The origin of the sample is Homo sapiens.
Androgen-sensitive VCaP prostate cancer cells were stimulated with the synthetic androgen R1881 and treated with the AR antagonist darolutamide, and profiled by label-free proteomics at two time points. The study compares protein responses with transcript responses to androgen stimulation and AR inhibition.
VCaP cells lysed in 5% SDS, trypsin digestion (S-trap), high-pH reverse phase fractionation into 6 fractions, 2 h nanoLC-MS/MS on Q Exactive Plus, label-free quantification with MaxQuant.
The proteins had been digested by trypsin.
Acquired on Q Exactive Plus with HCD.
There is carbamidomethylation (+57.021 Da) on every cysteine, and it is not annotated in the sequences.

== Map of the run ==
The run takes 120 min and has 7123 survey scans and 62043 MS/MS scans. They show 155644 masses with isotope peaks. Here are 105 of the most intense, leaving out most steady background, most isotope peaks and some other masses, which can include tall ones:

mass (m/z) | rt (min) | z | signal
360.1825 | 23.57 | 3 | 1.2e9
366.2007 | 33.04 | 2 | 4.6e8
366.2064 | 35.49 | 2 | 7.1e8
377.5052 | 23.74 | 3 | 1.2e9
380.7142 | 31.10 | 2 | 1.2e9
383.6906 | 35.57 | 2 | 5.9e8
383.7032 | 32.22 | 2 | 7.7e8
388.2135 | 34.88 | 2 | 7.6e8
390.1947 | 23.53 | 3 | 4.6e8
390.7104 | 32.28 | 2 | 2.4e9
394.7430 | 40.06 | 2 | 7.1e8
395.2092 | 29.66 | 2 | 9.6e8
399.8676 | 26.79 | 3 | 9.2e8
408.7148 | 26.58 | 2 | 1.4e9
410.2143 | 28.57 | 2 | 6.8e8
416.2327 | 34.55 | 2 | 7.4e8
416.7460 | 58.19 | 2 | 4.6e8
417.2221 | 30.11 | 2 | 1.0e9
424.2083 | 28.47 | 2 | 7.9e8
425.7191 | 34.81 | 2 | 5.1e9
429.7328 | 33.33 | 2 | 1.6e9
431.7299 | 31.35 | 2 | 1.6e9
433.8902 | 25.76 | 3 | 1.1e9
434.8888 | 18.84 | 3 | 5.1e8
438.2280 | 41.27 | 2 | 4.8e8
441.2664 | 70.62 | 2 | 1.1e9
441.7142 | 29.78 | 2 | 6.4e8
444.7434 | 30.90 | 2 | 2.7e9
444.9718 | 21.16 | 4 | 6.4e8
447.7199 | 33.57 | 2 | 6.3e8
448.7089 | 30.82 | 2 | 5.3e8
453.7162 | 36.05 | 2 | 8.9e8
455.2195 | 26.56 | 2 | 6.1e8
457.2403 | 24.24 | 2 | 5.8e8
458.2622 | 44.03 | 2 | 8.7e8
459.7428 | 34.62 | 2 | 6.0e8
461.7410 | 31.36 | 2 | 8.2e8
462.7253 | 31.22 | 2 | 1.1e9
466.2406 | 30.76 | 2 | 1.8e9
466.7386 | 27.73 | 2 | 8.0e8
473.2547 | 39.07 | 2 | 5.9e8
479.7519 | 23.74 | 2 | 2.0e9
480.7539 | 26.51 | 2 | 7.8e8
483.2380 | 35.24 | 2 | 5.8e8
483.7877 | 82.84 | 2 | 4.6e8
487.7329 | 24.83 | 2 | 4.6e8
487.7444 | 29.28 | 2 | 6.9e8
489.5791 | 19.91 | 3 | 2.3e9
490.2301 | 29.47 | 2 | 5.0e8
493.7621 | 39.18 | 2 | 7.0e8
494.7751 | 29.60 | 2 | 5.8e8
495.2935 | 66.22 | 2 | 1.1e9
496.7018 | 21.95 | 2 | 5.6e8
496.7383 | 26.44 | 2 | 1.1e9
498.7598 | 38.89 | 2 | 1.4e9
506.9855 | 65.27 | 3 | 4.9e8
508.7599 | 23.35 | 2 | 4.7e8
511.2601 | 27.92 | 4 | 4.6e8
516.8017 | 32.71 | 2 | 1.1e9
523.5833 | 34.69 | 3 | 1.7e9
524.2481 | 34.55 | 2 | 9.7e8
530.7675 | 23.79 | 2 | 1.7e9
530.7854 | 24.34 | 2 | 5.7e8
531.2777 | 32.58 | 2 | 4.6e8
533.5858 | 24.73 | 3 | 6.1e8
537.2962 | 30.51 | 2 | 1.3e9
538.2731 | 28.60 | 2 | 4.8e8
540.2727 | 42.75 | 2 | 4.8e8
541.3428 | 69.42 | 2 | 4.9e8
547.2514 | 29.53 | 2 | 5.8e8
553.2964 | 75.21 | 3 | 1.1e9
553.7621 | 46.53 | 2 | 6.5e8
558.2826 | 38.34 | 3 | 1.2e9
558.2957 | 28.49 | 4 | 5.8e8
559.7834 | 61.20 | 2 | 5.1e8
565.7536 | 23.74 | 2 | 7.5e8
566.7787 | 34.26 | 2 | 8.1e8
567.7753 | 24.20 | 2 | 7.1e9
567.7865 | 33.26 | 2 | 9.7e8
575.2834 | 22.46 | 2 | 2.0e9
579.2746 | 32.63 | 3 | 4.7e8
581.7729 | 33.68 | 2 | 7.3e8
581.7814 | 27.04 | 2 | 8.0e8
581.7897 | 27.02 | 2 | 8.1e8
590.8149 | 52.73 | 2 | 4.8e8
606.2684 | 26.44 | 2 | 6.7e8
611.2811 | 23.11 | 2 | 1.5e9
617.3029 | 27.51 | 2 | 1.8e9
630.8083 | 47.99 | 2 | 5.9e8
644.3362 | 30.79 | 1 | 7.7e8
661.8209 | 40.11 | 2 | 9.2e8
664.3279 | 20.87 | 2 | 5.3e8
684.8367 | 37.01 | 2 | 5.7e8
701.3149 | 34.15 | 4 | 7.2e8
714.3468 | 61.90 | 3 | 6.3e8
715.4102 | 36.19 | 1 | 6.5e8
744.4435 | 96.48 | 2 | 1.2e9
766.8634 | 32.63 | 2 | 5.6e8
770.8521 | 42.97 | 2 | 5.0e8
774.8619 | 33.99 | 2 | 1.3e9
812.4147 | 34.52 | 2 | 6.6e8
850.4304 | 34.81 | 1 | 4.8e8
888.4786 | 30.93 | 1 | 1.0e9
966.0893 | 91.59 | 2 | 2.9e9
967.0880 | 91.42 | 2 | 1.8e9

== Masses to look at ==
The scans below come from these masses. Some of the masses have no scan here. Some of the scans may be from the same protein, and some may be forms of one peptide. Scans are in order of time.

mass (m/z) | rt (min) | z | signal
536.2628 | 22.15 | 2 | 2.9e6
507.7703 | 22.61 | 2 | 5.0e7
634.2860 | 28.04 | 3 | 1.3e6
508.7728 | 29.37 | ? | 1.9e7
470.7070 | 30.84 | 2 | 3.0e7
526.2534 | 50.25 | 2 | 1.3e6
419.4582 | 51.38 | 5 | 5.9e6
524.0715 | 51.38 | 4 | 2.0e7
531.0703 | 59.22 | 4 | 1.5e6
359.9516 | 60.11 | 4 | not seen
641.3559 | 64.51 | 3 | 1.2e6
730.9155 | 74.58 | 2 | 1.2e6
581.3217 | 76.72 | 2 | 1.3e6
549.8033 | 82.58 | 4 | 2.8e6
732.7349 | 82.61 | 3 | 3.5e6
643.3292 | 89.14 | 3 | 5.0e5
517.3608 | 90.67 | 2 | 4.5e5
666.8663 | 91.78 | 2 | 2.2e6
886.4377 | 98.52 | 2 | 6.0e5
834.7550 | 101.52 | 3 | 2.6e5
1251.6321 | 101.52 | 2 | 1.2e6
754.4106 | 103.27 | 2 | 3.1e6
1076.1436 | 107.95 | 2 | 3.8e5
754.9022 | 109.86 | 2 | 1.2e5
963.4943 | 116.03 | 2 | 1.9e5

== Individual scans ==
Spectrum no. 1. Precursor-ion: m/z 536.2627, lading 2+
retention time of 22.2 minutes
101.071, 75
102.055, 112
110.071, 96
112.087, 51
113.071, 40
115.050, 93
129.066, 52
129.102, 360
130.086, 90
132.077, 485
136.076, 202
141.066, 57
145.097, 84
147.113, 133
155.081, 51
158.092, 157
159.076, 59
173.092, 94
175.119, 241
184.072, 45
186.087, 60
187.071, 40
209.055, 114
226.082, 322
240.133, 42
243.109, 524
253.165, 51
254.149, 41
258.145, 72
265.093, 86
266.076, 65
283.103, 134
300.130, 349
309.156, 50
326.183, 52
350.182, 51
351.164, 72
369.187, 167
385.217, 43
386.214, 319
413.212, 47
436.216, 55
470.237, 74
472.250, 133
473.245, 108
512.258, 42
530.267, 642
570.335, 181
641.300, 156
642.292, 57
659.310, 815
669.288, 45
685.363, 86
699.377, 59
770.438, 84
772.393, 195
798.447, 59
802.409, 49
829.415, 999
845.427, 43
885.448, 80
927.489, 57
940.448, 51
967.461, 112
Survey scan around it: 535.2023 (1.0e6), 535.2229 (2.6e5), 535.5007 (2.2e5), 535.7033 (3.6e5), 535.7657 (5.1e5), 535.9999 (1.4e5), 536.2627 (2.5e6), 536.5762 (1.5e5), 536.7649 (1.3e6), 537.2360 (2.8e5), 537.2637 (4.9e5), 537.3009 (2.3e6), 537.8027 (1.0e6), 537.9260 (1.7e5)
Likeliest peptide: NQGIEGSPGGR
Probability correct: 99%
Source protein: Coiled-coil domain-containing protein 9B (CCDC9B, Q6ZUT6)
Ion assignments:
175.119	y1 +R
386.214	y4 +PGG
473.245	y5 +S
530.267	y6 +G
659.310	y7 +E
772.393	y8 +I
829.415	y9 +G
243.109	b2 +NQ
300.130	b3 +G
413.212	b4 +I
158.092	y1-NH3
369.187	y4-NH3
512.258	y6-H2O
641.300	y7-H2O
940.448	y10-NH3
470.237	y10-H2O^2
226.082	b2-NH3
283.103	b3-NH3
669.288	b7-NH3
385.217	a4
115.050	internal-GG
155.081	internal-PG
159.076	internal-EG-CO
186.087	internal-QG
187.071	internal-EG
101.071	Q immonium
102.055	E immonium
112.087	R-NH3 immonium

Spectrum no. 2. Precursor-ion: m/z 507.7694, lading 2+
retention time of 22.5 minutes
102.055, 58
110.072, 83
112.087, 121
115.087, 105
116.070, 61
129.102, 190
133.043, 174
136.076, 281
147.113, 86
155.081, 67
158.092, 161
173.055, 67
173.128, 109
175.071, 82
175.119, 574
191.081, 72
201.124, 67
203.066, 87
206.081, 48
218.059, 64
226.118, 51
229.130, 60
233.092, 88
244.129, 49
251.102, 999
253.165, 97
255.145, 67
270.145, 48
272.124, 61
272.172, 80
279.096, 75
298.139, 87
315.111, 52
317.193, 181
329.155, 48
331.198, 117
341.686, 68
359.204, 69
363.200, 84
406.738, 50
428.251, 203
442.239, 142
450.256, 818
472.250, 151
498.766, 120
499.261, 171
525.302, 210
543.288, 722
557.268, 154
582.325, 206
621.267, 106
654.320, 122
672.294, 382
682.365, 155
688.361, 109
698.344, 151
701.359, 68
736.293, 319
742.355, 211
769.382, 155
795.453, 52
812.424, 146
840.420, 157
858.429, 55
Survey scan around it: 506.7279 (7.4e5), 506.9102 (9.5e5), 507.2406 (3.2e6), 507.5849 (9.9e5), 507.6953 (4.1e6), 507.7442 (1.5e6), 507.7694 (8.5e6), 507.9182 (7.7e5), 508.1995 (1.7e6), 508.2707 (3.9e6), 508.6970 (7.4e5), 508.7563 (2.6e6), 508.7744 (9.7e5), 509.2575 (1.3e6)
Likeliest peptide: DSLRPEAAR
Probability correct: 99%
Source protein: Thimet oligopeptidase (THOP1, P52888)
Ion assignments:
175.119	y1 +R
317.193	y3 +AA
543.288	y5 +PE
406.738	y7^2 +LR
450.256	y8^2 +S
203.066	b2 +DS
472.250	b4 +LR
698.344	b6 +PE
769.382	b7 +A
840.420	b8 +A
158.092	y1-NH3
229.130	y2-NH3
682.365	y6-NH3
341.686	y6-NH3^2
795.453	y7-NH3
298.139	b3-H2O
175.071	a2
812.424	a8
498.766	precursor-H2O^2
499.261	precursor-NH3^2
102.055	E immonium
112.087	R-NH3 immonium
Likely interfering peptide: DGVCGPPPSK/2 at m/z 507.24, with y1 147.113, b2 173.055, b3 272.124, y3 331.198, y4 428.251, y5 525.302, y6 582.325, y7 742.355

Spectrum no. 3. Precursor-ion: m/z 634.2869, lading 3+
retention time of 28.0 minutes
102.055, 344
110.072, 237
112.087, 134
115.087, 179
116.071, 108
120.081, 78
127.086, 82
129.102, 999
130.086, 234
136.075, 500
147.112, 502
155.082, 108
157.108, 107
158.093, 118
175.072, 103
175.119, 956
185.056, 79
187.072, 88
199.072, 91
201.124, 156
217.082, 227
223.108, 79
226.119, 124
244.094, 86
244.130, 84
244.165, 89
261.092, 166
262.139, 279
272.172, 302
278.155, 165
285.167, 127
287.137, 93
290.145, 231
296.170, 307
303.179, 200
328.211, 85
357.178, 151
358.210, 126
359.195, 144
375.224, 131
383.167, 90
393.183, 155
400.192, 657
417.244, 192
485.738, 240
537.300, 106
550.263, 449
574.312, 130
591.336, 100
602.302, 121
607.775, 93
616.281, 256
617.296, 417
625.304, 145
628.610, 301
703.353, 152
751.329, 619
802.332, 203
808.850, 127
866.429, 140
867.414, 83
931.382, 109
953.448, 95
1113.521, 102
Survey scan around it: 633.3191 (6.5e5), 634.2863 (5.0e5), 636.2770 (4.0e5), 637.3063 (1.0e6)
Likeliest peptide: RQN[+0.9840]GTEDESYEYRPR
Probability correct: 99%
Source protein: Protein furry homolog-like (FRYL, O94915)
Ion assignments:
175.119	y1 +R
272.172	y2 +P
591.336	y4 +YR
296.170	y4^2
485.738	y7^2 +SYE
550.263	y8^2 +E
607.775	y9^2 +D
751.329	y12^2 +GTE
808.850	y13^2 +N[+0.9840]
285.167	b2 +RQ
400.192	b3 +N[+0.9840]
802.332	b7
931.382	b8 +E
157.108	y1-H2O
158.093	y1-NH3
574.312	y4-NH3
703.353	y5-NH3
866.429	y6-NH3
953.448	y7-NH3
383.167	b3-NH3
628.610	precursor-NH3^3
199.072	internal-ES-H2O
217.082	internal-ES
244.094	internal-QN[+0.9840]
102.055	E immonium
112.087	R-NH3 immonium
136.075	Y immonium

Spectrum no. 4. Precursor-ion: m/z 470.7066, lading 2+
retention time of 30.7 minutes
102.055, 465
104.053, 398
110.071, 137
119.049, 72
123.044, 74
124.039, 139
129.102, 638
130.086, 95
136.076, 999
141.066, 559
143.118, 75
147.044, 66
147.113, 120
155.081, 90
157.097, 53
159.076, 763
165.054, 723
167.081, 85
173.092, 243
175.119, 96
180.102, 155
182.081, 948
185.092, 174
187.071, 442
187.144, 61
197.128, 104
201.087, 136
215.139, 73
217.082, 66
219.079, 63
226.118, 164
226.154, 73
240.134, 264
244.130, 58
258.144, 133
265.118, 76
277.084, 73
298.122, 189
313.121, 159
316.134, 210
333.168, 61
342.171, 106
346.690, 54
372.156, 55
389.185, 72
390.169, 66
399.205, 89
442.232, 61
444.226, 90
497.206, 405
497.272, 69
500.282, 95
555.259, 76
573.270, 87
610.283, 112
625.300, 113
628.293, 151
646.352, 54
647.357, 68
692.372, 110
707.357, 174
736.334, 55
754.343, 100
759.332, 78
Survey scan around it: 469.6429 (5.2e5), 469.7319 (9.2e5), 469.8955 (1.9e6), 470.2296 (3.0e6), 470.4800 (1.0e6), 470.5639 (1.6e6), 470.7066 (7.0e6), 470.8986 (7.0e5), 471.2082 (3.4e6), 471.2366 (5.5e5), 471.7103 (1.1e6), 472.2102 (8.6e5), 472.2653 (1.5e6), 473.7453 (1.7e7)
Likeliest peptide: GEEKPSMY
Probability correct: 99%
Source protein: Proteasome activator complex subunit 2 (PSME2, Q9UL46)
Ion assignments:
182.081	y1 +Y
313.121	y2 +M
497.206	y4 +PS
625.300	y5 +K
754.343	y6 +E
187.071	b2 +GE
628.293	b6
759.332	b7 +M
736.334	y6-H2O
610.283	b6-H2O
159.076	a2
298.122	internal-PSM-H2O
316.134	internal-PSM
442.232	internal-EKPS
444.226	internal-KPSM
102.055	E immonium
104.053	M immonium
136.076	Y immonium

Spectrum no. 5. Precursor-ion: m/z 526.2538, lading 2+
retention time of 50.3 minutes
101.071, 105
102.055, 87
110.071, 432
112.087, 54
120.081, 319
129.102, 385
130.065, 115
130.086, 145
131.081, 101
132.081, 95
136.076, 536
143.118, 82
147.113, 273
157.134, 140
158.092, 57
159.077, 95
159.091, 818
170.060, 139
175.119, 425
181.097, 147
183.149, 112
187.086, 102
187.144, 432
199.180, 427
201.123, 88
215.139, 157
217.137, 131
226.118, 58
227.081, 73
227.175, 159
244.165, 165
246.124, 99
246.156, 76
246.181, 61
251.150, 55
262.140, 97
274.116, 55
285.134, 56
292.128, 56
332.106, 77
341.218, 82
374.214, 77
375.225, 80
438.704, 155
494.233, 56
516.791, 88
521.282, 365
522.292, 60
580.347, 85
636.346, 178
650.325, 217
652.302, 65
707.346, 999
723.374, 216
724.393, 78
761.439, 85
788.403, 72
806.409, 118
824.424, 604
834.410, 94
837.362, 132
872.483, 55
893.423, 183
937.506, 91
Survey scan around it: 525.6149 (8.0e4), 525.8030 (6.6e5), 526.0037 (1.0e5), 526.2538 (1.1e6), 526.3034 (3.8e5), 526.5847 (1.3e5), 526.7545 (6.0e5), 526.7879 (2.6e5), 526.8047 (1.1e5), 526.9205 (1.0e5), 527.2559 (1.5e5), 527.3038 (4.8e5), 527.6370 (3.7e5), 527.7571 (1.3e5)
Likeliest peptide: ASWGEFQAR
Probability correct: 99%
Source protein: Neurosecretory protein VGF (VGF, O15240)
Ion assignments:
175.119	y1 +R
246.156	y2 +A
374.214	y3 +Q
521.282	y4 +F
650.325	y5 +E
707.346	y6 +G
893.423	y7 +W
159.077	b2 +AS
158.092	y1-NH3
438.704	y7-NH3^2
131.081	a2
101.071	Q immonium
102.055	E immonium
112.087	R-NH3 immonium
120.081	F immonium
159.091	W immonium
Likely interfering peptide: LLTSGYLQR/2 at m/z 525.80, with b2 227.175, y5 636.346, y6 723.374, y7 824.424, y8 937.506

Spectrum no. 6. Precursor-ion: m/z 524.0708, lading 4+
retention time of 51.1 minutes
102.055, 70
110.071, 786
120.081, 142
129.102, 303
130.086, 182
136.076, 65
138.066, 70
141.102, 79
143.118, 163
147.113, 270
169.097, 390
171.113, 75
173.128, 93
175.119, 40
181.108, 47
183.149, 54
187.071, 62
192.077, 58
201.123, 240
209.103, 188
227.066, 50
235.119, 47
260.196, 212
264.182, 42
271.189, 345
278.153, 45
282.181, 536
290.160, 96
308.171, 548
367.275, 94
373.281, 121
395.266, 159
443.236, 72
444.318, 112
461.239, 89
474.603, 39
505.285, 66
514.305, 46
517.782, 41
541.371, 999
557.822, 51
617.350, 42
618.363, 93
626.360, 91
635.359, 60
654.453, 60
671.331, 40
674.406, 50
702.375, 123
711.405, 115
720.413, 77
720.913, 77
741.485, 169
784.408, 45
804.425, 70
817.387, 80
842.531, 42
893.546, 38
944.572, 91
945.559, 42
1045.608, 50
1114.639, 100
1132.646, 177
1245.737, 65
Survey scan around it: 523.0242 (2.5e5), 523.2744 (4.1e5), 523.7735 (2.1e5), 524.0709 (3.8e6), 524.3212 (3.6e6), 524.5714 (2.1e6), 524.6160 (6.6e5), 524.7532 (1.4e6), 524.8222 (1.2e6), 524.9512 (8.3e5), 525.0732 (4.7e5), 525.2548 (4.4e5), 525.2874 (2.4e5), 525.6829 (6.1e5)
Likeliest peptide: VAHPIRPKPPSATSIPAILK
Probability correct: 99%
Source protein: Pre-mRNA-processing factor 19 (PRPF19, Q9UMS4)
Ion assignments:
147.113	y1 +K
260.196	y2 +L
373.281	y3 +I
444.318	y4 +A
541.371	y5 +P
271.189	y5^2
654.453	y6 +I
741.485	y7 +S
842.531	y8 +T
893.546	y17^2
171.113	b2 +VA
308.171	b3 +H
674.406	b6 +PIR
720.413	b14^2
129.102	y1-H2O
130.086	y1-NH3
290.160	b3-H2O
711.405	b14-H2O^2
143.118	a2
141.102	internal-PA-CO
169.097	internal-PA
173.128	internal-SI-CO
181.108	internal-AH-CO
201.123	internal-SI
209.103	internal-AH
235.119	internal-HP
282.181	internal-IPA
395.266	internal-IPAI
110.071	H immonium
720.913	b14^2 isotope

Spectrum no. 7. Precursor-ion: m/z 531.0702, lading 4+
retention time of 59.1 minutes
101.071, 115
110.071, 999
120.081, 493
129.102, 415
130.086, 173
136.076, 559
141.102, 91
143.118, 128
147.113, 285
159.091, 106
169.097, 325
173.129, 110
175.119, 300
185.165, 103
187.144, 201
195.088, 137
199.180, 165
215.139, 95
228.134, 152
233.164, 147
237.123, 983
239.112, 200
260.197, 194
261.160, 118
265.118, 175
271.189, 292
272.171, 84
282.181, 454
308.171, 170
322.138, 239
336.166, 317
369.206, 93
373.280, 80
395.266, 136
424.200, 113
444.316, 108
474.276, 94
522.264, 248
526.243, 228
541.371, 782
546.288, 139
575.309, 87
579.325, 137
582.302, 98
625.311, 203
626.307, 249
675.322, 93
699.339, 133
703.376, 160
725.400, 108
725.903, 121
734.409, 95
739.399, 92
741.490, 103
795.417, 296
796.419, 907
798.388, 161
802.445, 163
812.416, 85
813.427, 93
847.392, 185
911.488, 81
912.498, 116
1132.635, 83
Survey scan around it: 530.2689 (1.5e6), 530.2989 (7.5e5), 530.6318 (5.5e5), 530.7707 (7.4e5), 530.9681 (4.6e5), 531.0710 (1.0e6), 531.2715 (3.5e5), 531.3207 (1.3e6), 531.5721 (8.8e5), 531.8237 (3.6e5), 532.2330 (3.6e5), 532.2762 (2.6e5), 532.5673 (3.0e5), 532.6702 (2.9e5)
Likeliest peptide: [+27.9949]-VAHPIRPKPPSATSIPAILK
Probability correct: 30%
Source protein: Pre-mRNA-processing factor 19 (PRPF19, Q9UMS4), if the peptide is right
Ion assignments:
147.113	y1 +K
260.197	y2 +L
373.280	y3 +I
187.144	y3^2
444.316	y4 +A
541.371	y5 +P
271.189	y5^2
741.490	y7 +SI
336.166	b3 +[+27.9949]-VAH
734.409	b14^2
129.102	y1-H2O
130.086	y1-NH3
725.400	b14-H2O^2
308.171	a3
282.181	internal-IPA
395.266	internal-IPAI
110.071	H immonium
725.903	b14-H2O^2 isotope

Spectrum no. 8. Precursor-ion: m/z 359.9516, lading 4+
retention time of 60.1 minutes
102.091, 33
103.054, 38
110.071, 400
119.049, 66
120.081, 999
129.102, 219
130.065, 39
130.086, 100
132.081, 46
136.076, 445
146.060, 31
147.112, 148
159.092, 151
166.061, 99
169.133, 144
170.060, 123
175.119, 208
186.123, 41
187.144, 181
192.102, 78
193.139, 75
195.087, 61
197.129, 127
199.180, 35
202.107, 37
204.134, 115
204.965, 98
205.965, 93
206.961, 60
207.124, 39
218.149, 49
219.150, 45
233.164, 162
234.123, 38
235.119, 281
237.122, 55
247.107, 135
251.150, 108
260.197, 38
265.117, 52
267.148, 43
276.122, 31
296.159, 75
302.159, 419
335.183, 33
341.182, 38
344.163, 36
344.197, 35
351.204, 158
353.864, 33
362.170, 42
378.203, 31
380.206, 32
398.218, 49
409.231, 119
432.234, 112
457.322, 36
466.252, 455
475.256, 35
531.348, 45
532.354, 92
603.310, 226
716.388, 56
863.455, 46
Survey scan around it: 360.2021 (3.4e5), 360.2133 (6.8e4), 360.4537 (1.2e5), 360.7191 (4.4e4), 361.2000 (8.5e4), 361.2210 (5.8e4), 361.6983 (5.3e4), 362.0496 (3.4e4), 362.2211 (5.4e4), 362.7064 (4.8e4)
Likeliest peptide: YTLPVFLHGPHR
Probability correct: 99%
Source protein: Mitochondrial coenzyme A diphosphatase NUDT8 (NUDT8, Q8WV74)
Ion assignments:
175.119	y1 +R
409.231	y3 +PH
466.252	y4 +G
603.310	y5 +H
302.159	y5^2
716.388	y6 +L
863.455	y7 +F
432.234	y7^2
353.864	y9^3 +PV
265.117	b2 +YT
378.203	b3 +L
475.256	b4 +P
247.107	b2-H2O
237.122	a2
169.133	internal-PV-CO
195.087	internal-HG
197.129	internal-PV
207.124	internal-PH-CO
235.119	internal-PH
251.150	internal-LH
344.197	internal-PVF
398.218	internal-FLH
110.071	H immonium
120.081	F immonium
136.076	Y immonium

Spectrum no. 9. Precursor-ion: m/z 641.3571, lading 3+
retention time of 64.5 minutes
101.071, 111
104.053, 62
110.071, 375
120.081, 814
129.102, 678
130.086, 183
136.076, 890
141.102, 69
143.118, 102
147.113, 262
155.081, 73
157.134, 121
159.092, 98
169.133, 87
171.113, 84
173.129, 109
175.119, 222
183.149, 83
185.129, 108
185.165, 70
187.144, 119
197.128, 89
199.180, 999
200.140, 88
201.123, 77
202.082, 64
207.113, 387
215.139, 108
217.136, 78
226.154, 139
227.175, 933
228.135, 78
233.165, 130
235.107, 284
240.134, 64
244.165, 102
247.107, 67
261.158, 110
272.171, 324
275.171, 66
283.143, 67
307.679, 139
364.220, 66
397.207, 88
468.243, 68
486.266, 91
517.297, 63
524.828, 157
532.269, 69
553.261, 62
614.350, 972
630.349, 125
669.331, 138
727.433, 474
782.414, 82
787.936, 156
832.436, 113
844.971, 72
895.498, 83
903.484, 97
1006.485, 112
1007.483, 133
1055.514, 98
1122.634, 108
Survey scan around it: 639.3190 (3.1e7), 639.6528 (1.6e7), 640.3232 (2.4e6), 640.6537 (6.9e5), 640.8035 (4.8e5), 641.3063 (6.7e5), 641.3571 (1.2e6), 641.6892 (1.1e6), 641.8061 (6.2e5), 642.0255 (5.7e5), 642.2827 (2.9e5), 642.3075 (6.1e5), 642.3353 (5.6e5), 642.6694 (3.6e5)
Likeliest peptide: YAITTLHNLLLHQEGAK
Probability correct: 99%
Source protein: Catenin beta-1 (CTNNB1, P35222)
Ion assignments:
147.113	y1 +K
275.171	y3 +GA
532.269	y5 +QE
669.331	y6 +H
782.414	y7 +L
895.498	y8 +L
1122.634	y10 +NL
630.349	y11^2 +H
787.936	y14^2 +TTL
235.107	b2 +YA
129.102	y1-H2O
130.086	y1-NH3
200.140	y2-H2O
201.123	y2-NH3
207.113	a2
101.071	Q immonium
110.071	H immonium
136.076	Y immonium

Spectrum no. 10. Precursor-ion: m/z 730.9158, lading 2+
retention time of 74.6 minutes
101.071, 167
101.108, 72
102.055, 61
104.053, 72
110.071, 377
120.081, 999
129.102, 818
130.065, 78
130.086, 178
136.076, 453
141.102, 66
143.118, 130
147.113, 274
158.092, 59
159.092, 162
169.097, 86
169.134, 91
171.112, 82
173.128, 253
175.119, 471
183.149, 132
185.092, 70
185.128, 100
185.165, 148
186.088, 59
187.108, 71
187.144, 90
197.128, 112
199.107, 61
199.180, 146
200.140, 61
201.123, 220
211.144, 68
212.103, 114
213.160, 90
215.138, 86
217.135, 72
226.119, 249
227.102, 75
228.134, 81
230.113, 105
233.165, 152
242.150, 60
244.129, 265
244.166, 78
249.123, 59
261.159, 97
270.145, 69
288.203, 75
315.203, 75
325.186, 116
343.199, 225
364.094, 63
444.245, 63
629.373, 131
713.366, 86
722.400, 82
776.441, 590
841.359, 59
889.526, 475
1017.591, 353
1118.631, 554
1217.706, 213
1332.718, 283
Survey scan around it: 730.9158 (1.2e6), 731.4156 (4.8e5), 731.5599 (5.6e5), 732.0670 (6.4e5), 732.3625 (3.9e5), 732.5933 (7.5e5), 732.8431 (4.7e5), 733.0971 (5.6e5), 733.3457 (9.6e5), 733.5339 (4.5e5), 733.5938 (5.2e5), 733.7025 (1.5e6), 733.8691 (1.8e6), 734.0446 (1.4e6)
Likeliest peptide: KDVTQIFNNILR
Probability correct: 99%
Source protein: Calcium-binding protein 39-like (CAB39L, Q9H9S4)
Ion assignments:
175.119	y1 +R
288.203	y2 +L
629.373	y5 +NNI
776.441	y6 +F
889.526	y7 +I
1017.591	y8 +Q
1118.631	y9 +T
1217.706	y10 +V
1332.718	y11 +D
244.129	b2 +KD
343.199	b3 +V
444.245	b4 +T
158.092	y1-NH3
226.119	b2-H2O
227.102	b2-NH3
325.186	b3-H2O
101.108	a1
315.203	a3
722.400	precursor-NH3^2
173.128	internal-VT-CO
200.140	internal-NI-CO
201.123	internal-VT
212.103	internal-TQ-H2O
228.134	internal-NI
230.113	internal-TQ
233.165	internal-IF-CO
242.150	internal-QI
261.159	internal-IF
101.071	Q immonium
120.081	F immonium

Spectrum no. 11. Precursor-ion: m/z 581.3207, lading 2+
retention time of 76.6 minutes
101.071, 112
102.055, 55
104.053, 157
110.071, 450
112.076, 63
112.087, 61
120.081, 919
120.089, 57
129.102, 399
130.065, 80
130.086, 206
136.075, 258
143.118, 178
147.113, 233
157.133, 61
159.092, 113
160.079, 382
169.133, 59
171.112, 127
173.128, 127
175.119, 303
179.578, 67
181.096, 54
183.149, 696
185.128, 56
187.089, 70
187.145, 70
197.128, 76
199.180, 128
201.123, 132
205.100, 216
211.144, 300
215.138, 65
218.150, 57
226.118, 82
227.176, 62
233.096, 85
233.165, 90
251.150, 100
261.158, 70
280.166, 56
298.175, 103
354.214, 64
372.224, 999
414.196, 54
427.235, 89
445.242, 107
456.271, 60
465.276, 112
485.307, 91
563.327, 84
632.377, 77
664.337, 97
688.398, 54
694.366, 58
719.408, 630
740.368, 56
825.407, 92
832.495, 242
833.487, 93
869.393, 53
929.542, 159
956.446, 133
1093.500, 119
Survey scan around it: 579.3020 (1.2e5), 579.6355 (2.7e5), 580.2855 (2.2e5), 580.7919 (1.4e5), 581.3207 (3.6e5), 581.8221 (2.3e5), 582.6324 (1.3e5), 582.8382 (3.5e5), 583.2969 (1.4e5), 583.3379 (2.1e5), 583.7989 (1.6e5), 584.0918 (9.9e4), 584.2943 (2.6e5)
Likeliest peptide: MTPLSFIPGAK
Probability correct: 99%
Source protein: C2 domain-containing protein 5 (C2CD5, Q86YS7)
Ion assignments:
147.113	y1 +K
218.150	y2 +A
372.224	y4 +PG
485.307	y5 +I
632.377	y6 +F
719.408	y7 +S
832.495	y8 +L
929.542	y9 +P
465.276	y9^2
233.096	b2 +MT
129.102	y1-H2O
130.086	y1-NH3
201.123	y2-NH3
354.214	y4-H2O
456.271	y9-H2O^2
205.100	a2
183.149	internal-PL-CO
211.144	internal-PL
226.118	internal-PGA
233.165	internal-FI-CO
261.158	internal-FI
280.166	internal-PLS-H2O
298.175	internal-PLS
445.242	internal-PLSF
104.053	M immonium
120.081	F immonium

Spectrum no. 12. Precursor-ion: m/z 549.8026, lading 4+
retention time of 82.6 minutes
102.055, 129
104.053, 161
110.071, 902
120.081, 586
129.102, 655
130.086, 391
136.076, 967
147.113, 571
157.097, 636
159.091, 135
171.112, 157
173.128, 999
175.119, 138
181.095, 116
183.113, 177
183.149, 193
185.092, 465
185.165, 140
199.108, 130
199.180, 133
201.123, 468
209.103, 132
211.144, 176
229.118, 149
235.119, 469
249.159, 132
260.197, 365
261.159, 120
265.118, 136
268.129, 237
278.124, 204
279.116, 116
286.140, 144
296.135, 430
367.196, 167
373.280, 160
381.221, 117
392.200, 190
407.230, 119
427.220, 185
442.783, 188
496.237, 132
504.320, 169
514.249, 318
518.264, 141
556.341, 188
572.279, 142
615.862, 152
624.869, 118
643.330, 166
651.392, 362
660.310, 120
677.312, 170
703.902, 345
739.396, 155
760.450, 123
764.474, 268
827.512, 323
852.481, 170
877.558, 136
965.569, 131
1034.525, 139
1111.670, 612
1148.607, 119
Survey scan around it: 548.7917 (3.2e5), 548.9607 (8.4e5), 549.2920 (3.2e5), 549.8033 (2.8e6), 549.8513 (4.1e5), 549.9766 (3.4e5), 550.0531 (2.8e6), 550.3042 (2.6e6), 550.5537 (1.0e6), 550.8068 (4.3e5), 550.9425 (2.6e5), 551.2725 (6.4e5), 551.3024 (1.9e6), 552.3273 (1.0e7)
Likeliest peptide: SPTVEYISAHPHILFMLLK
Probability correct: 99%
Source protein: Calcium-binding protein 39-like (CAB39L, Q9H9S4)
Ion assignments:
147.113	y1 +K
260.197	y2 +L
373.280	y3 +L
504.320	y4 +M
651.392	y5 +F
764.474	y6 +L
877.558	y7 +I
1111.670	y9 +PH
556.341	y9^2
624.869	y10^2 +H
703.902	y12^2 +SA
760.450	y13^2 +I
185.092	b2 +SP
286.140	b3 +T
514.249	b5 +VE
677.312	b6 +Y
129.102	y1-H2O
130.086	y1-NH3
268.129	b3-H2O
367.196	b4-H2O
496.237	b5-H2O
157.097	a2
171.112	internal-PT-CO
173.128	internal-TV-CO
181.095	internal-PT-H2O
183.113	internal-TV-H2O
199.108	internal-PT
201.123	internal-TV
209.103	internal-AH
229.118	internal-VE
235.119	internal-HP
261.159	internal-LF
278.124	internal-SAH-H2O
279.116	internal-FM
296.135	internal-SAH
392.200	internal-LFM
427.220	internal-PTVE
739.396	internal-PHILFM
102.055	E immonium
104.053	M immonium
110.071	H immonium
120.081	F immonium
136.076	Y immonium

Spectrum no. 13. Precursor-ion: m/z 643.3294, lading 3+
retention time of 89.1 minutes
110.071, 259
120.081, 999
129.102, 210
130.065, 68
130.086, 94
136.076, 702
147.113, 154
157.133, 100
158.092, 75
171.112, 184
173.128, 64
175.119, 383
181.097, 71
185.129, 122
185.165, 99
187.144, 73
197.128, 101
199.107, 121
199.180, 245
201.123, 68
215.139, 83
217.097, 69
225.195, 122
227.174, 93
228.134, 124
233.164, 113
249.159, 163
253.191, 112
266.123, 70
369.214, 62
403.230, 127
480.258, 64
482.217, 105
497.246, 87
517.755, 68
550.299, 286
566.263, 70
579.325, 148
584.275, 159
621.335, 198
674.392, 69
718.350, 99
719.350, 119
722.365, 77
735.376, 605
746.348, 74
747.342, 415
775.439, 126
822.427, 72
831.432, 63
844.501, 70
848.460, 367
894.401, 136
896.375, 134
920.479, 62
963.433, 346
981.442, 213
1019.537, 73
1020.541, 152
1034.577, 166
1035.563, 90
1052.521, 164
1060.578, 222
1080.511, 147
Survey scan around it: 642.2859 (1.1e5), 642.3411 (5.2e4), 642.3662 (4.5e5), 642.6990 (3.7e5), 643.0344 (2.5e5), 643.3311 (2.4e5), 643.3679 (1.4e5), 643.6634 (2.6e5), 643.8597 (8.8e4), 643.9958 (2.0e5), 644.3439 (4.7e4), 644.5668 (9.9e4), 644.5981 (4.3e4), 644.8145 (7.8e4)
Likeliest peptide: RQPDSYFSVLNAFIDR
Probability correct: 99%
Source protein: Cysteine protease ATG4B (ATG4B, Q9Y4P1)
Ion assignments:
175.119	y1 +R
403.230	y3 +ID
550.299	y4 +F
621.335	y5 +A
735.376	y6 +N
848.460	y7 +L
497.246	b4
584.275	b5 +S
747.342	b6 +Y
894.401	b7 +F
981.442	b8 +S
1080.511	b9 +V
158.092	y1-NH3
718.350	y6-NH3
831.432	y7-NH3
566.263	b5-H2O
963.433	b8-H2O
482.217	b8-H2O^2
719.350	a6
1052.521	a9
228.134	internal-LN
120.081	F immonium
136.076	Y immonium

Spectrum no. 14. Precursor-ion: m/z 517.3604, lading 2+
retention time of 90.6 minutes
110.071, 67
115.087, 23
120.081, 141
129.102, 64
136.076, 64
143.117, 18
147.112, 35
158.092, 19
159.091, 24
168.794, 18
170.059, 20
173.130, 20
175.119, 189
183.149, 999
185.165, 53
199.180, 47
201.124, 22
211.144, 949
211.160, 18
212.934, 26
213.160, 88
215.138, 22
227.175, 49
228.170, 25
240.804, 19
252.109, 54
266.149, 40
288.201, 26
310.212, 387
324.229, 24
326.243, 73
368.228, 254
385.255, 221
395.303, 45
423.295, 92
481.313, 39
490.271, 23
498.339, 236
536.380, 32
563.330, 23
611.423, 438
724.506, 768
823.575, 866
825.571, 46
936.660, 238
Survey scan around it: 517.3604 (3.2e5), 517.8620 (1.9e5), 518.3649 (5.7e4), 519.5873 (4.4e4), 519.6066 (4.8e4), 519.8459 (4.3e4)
Likeliest peptide: PLVLLIPLR
Probability correct: 99%
Source protein: Cysteine protease ATG4B (ATG4B, Q9Y4P1)
Ion assignments:
175.119	y1 +R
288.201	y2 +L
385.255	y3 +P
498.339	y4 +I
611.423	y5 +L
724.506	y6 +L
823.575	y7 +V
936.660	y8 +L
211.144	b2 +PL
310.212	b3 +V
423.295	b4 +L
536.380	b5 +L
158.092	y1-NH3
368.228	y3-NH3
481.313	y4-NH3
183.149	a2
395.303	a4
185.165	internal-LV-CO
199.180	internal-LL-CO
213.160	internal-LV
227.175	internal-LL
324.229	internal-LIP
326.243	internal-LVL

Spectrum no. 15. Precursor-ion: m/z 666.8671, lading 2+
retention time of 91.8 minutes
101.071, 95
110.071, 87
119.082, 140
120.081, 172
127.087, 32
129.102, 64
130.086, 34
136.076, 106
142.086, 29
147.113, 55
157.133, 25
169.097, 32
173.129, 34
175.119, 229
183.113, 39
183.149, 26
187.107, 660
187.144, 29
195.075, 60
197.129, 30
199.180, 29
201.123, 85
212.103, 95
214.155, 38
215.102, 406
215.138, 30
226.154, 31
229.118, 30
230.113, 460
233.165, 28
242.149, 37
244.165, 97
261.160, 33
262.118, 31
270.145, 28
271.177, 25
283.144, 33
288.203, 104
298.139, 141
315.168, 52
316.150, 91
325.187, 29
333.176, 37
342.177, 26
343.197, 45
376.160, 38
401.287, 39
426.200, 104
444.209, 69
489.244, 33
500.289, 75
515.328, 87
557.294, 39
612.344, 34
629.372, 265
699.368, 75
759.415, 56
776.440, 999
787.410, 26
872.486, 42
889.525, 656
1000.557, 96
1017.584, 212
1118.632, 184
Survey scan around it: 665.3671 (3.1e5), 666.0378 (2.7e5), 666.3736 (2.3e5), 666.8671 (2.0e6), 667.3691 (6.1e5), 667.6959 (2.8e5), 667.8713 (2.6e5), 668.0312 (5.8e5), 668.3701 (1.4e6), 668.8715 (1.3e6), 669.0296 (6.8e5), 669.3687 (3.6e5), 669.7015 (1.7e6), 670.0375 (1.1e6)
Relative to scan 10, this peptide measures about 128.10 Da lighter. Recurring here: that scan's y1, y2, y5, y6, y7, y8 and y9. Moved by the same mass: scan 10's b3 to 215.102 (b2 here), b4 to 316.150 (b3 here).
Likeliest peptide: DVTQIFNNILR
Probability correct: 99%
Source protein: Calcium-binding protein 39-like (CAB39L, Q9H9S4)
Ion assignments:
175.119	y1 +R
288.203	y2 +L
401.287	y3 +I
515.328	y4 +N
629.372	y5 +N
776.440	y6 +F
889.525	y7 +I
1017.584	y8 +Q
1118.632	y9 +T
215.102	b2 +DV
316.150	b3 +T
444.209	b4 +Q
557.294	b5 +I
271.177	y2-NH3
612.344	y5-NH3
759.415	y6-NH3
1000.557	y8-NH3
298.139	b3-H2O
426.200	b4-H2O
187.107	a2
173.129	internal-VT-CO
183.113	internal-VT-H2O
201.123	internal-VT
212.103	internal-TQ-H2O
214.155	internal-QI-CO
230.113	internal-TQ
233.165	internal-IF-CO
242.149	internal-QI
261.160	internal-IF
262.118	internal-FN
325.187	internal-TQI-H2O
342.177	internal-NNI
343.197	internal-TQI
376.160	internal-FNN
489.244	internal-IFNN
101.071	Q immonium
120.081	F immonium

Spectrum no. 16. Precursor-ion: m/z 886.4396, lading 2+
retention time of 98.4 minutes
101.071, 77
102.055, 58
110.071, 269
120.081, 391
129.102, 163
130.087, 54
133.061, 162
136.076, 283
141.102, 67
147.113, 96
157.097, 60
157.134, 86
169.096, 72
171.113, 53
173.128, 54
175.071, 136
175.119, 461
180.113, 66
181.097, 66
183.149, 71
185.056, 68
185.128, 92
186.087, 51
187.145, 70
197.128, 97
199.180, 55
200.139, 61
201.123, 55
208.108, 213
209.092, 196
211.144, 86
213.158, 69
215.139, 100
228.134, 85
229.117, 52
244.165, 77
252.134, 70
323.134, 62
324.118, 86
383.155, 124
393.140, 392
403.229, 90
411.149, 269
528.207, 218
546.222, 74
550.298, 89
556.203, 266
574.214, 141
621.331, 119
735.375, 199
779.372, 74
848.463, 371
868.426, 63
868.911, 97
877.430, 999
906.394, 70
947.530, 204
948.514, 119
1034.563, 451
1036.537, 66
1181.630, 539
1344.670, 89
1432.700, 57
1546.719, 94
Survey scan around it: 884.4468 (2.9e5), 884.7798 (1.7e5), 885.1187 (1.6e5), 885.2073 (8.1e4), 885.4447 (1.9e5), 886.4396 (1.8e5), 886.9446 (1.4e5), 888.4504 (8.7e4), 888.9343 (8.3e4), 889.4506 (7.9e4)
Against scan 13, the neutral mass is about 156.10 Da lighter. The peaks in common include that scan's y1, y3, y4, y5, y6 and y7.
Likeliest peptide: QPDSYFSVLNAFIDR
Probability correct: 99%
Source protein: Cysteine protease ATG4B (ATG4B, Q9Y4P1)
Ion assignments:
175.119	y1 +R
403.229	y3 +ID
550.298	y4 +F
621.331	y5 +A
735.375	y6 +N
848.463	y7 +L
947.530	y8 +V
1034.563	y9 +S
1181.630	y10 +F
208.108	b2-H2O
209.092	b2-NH3
323.134	b3-H2O
324.118	b3-NH3
411.149	b4-NH3
574.214	b5-NH3
906.394	b8-H2O
101.071	a1
877.430	precursor-H2O^2
186.087	internal-NA
200.139	internal-LN-CO
201.123	internal-ID-CO
213.158	internal-VL
228.134	internal-LN
229.117	internal-ID
120.081	F immonium
136.076	Y immonium

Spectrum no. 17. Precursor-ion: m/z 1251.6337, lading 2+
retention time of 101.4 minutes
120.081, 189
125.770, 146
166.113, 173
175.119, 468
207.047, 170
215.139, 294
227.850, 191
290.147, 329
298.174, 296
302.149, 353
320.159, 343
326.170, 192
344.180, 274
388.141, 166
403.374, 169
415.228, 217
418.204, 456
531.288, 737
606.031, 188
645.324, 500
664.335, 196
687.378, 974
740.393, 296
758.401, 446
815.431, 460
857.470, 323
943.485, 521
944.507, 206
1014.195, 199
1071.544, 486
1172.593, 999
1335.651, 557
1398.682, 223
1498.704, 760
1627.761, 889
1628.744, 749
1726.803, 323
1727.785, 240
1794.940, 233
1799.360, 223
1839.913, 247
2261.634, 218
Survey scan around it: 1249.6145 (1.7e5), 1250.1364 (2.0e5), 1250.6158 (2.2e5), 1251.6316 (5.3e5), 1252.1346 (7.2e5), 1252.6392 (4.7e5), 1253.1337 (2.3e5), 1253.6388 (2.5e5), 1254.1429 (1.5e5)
Likeliest peptide: FATLTELVEYYTQQQGVLQDR
Probability correct: 99%
Source protein: Tyrosine-protein phosphatase non-receptor type 6 (PTPN6, P29350)
Ion assignments:
175.119	y1 +R
290.147	y2 +D
418.204	y3 +Q
531.288	y4 +L
687.378	y6 +GV
815.431	y7 +Q
943.485	y8 +Q
1071.544	y9 +Q
1172.593	y10 +T
1335.651	y11 +Y
1498.704	y12 +Y
1627.761	y13 +E
1726.803	y14 +V
1839.913	y15 +L
320.159	b3 +FAT
302.149	b3-H2O
415.228	b4-H2O
645.324	b6-H2O
758.401	b7-H2O
857.470	b8-H2O
215.139	internal-TL
326.170	internal-LTE-H2O
344.180	internal-LTE
120.081	F immonium

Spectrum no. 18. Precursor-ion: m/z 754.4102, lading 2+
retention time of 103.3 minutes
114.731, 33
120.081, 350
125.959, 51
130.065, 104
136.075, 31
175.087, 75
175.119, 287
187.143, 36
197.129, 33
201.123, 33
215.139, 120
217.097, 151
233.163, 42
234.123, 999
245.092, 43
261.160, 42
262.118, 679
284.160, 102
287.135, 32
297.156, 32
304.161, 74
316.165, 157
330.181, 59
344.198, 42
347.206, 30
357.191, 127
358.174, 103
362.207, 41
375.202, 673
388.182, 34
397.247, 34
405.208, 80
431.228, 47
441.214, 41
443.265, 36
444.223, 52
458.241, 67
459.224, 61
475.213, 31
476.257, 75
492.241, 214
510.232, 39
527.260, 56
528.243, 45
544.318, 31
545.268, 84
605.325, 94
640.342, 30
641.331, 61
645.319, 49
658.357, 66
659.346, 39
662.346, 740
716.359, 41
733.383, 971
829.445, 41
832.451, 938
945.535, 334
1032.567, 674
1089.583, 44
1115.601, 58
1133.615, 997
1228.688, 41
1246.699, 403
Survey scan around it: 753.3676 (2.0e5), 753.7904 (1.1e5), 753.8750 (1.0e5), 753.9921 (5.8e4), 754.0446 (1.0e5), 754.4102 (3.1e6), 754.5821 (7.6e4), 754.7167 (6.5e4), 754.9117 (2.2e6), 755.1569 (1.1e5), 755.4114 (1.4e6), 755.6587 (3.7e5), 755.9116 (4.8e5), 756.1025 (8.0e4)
Likeliest peptide: NFLTSLVAGLSTER
Probability correct: 99%
Source protein: E3 ubiquitin-protein ligase listerin (LTN1, O94822)
Ion assignments:
175.119	y1 +R
304.161	y2 +E
405.208	y3 +T
492.241	y4 +S
605.325	y5 +L
662.346	y6 +G
733.383	y7 +A
832.451	y8 +V
945.535	y9 +L
1032.567	y10 +S
1133.615	y11 +T
1246.699	y12 +L
262.118	b2 +NF
375.202	b3 +L
287.135	y2-NH3
388.182	y3-NH3
475.213	y4-NH3
645.319	y6-NH3
716.359	y7-NH3
1115.601	y11-H2O
1228.688	y12-H2O
245.092	b2-NH3
357.191	b3-H2O
358.174	b3-NH3
458.241	b4-H2O
459.224	b4-NH3
545.268	b5-H2O
658.357	b6-H2O
829.445	b8-NH3
234.123	a2
347.206	a3
187.143	internal-LT-CO
197.129	internal-LT-H2O
201.123	internal-SL
215.139	internal-LT
233.163	internal-FL-CO
261.160	internal-FL
344.198	internal-FLT-H2O
362.207	internal-FLT
120.081	F immonium

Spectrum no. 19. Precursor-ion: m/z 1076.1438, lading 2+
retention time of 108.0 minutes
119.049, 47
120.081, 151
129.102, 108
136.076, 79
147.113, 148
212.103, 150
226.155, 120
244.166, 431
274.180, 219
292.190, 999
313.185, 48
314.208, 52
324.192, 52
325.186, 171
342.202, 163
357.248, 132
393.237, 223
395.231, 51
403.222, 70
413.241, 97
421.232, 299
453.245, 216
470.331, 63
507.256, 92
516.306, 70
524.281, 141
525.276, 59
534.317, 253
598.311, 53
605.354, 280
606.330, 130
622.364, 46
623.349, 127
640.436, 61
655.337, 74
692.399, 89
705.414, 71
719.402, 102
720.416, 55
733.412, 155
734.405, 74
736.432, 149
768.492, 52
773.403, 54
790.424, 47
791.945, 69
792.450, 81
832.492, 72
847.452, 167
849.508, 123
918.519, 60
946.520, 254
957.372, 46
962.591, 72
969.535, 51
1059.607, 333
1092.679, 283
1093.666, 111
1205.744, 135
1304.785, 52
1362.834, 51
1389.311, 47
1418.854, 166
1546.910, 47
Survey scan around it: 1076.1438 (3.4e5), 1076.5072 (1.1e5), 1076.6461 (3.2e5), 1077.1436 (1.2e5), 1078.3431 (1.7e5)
Likeliest peptide: none found

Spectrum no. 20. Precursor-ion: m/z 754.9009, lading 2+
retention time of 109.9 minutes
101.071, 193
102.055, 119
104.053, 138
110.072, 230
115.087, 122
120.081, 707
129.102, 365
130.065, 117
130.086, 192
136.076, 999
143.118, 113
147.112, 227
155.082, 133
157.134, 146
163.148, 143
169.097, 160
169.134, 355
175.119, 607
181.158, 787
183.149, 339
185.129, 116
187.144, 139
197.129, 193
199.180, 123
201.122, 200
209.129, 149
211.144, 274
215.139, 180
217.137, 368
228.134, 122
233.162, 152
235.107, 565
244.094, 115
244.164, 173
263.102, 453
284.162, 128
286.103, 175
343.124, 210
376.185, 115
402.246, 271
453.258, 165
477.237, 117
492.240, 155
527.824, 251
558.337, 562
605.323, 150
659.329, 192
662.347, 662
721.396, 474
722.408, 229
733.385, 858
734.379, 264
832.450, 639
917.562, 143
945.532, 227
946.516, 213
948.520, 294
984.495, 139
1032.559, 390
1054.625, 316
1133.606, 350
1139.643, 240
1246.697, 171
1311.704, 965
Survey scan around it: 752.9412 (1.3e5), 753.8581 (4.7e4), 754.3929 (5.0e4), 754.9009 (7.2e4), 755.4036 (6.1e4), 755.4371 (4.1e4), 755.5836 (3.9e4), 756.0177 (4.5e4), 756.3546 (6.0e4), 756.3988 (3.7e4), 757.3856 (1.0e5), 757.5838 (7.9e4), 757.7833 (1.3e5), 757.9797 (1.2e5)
Compared with scan 18, this peptide measures about 0.98 Da heavier. Recurring here: scan 18's y5, y6, y7, y8, y9, y10, y11 and y12. Moved by the same mass: that scan's b2 to 263.102, b3 to 376.185.
Likeliest peptide: N[+0.9840]FLTSLVAGLSTER
Probability correct: 95%
Source protein: E3 ubiquitin-protein ligase listerin (LTN1, O94822)
Ion assignments:
175.119	y1 +R
492.240	y4 +STE
605.323	y5 +L
662.347	y6 +G
733.385	y7 +A
832.450	y8 +V
945.532	y9 +L
1032.559	y10 +S
1133.606	y11 +T
1246.697	y12 +L
263.102	b2 +N[+0.9840]F
376.185	b3 +L
477.237	b4 +T
235.107	a2
228.134	internal-VAG
102.055	E immonium
120.081	F immonium

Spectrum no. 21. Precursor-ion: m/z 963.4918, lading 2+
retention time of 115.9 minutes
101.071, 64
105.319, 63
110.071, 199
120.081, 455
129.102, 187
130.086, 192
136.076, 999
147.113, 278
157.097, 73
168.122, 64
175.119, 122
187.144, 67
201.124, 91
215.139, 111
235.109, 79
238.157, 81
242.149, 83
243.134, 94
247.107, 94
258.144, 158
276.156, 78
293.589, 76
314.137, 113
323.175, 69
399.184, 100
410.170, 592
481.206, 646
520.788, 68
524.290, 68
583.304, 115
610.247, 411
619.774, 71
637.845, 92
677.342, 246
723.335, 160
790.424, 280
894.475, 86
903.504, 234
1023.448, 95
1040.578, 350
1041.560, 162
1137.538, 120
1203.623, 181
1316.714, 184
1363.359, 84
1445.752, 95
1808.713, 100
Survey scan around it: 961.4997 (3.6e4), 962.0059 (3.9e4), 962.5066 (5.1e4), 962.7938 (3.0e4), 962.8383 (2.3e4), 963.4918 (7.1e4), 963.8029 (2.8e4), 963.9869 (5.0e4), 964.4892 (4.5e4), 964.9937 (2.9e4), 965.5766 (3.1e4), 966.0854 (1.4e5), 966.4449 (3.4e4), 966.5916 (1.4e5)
Likeliest peptide: [+27.9949]-AFYAELYHIISSNLEK
Probability correct: 90%
Source protein: Proteasome activator complex subunit 2 (PSME2, Q9UL46)
Ion assignments:
147.113	y1 +K
276.156	y2 +E
677.342	y6
790.424	y7 +I
903.504	y8 +I
1040.578	y9 +H
520.788	y9^2
1203.623	y10 +Y
1316.714	y11 +L
1445.752	y12 +E
247.107	b2 +[+27.9949]-AF
410.170	b3 +Y
481.206	b4 +A
610.247	b5 +E
723.335	b6 +L
1023.448	b8 +YH
129.102	y1-H2O
130.086	y1-NH3
258.144	y2-H2O
201.124	internal-IS
215.139	internal-EL-CO
235.109	internal-YA
243.134	internal-EL
110.071	H immonium
120.081	F immonium
136.076	Y immonium

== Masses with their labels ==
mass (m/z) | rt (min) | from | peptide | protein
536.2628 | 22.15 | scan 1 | NQGIEGSPGGR | CCDC9B
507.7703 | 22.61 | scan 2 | DSLRPEAAR | THOP1
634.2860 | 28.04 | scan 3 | RQN[+0.9840]GTEDESYEYRPR | FRYL
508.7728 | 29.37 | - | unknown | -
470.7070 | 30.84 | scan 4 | GEEKPSMY | PSME2
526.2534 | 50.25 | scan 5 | ASWGEFQAR | VGF
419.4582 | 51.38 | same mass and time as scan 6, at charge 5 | VAHPIRPKPPSATSIPAILK | PRPF19
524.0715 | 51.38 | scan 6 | VAHPIRPKPPSATSIPAILK | PRPF19
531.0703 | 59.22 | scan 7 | [+27.9949]-VAHPIRPKPPSATSIPAILK (only a guess) | PRPF19, if the peptide is right
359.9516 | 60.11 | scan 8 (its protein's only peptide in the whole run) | YTLPVFLHGPHR | NUDT8 (rests on one peptide)
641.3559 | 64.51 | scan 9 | YAITTLHNLLLHQEGAK | CTNNB1
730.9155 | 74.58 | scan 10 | KDVTQIFNNILR | CAB39L
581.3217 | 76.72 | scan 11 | MTPLSFIPGAK | C2CD5
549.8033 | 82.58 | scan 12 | SPTVEYISAHPHILFMLLK | CAB39L
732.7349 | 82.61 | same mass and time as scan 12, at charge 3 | SPTVEYISAHPHILFMLLK | CAB39L
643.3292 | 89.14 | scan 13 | RQPDSYFSVLNAFIDR | ATG4B
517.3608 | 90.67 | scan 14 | PLVLLIPLR | ATG4B
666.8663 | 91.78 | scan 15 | DVTQIFNNILR | CAB39L
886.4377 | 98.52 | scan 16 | QPDSYFSVLNAFIDR | ATG4B
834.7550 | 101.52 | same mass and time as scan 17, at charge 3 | FATLTELVEYYTQQQGVLQDR | PTPN6
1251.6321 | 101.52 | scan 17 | FATLTELVEYYTQQQGVLQDR | PTPN6
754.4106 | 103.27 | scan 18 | NFLTSLVAGLSTER | LTN1
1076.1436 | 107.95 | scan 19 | unknown | -
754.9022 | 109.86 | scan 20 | N[+0.9840]FLTSLVAGLSTER | LTN1
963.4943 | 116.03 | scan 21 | [+27.9949]-AFYAELYHIISSNLEK | PSME2

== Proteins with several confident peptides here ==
- Scans 4 and 21: 2 peptides of Proteasome activator complex subunit 2 (PSME2, Q9UL46). These scans cover residues 211-226 and 232-239 of its 239 residues.
- Scans 10, 12 and 15: 3 peptides of Calcium-binding protein 39-like (CAB39L, Q9H9S4). These scans cover residues 95-106 and 113-131 of its 337 residues.
- Scans 13, 14 and 16: 3 peptides of Cysteine protease ATG4B (ATG4B, Q9Y4P1). These scans cover residues 103-118 and 221-229 of its 393 residues.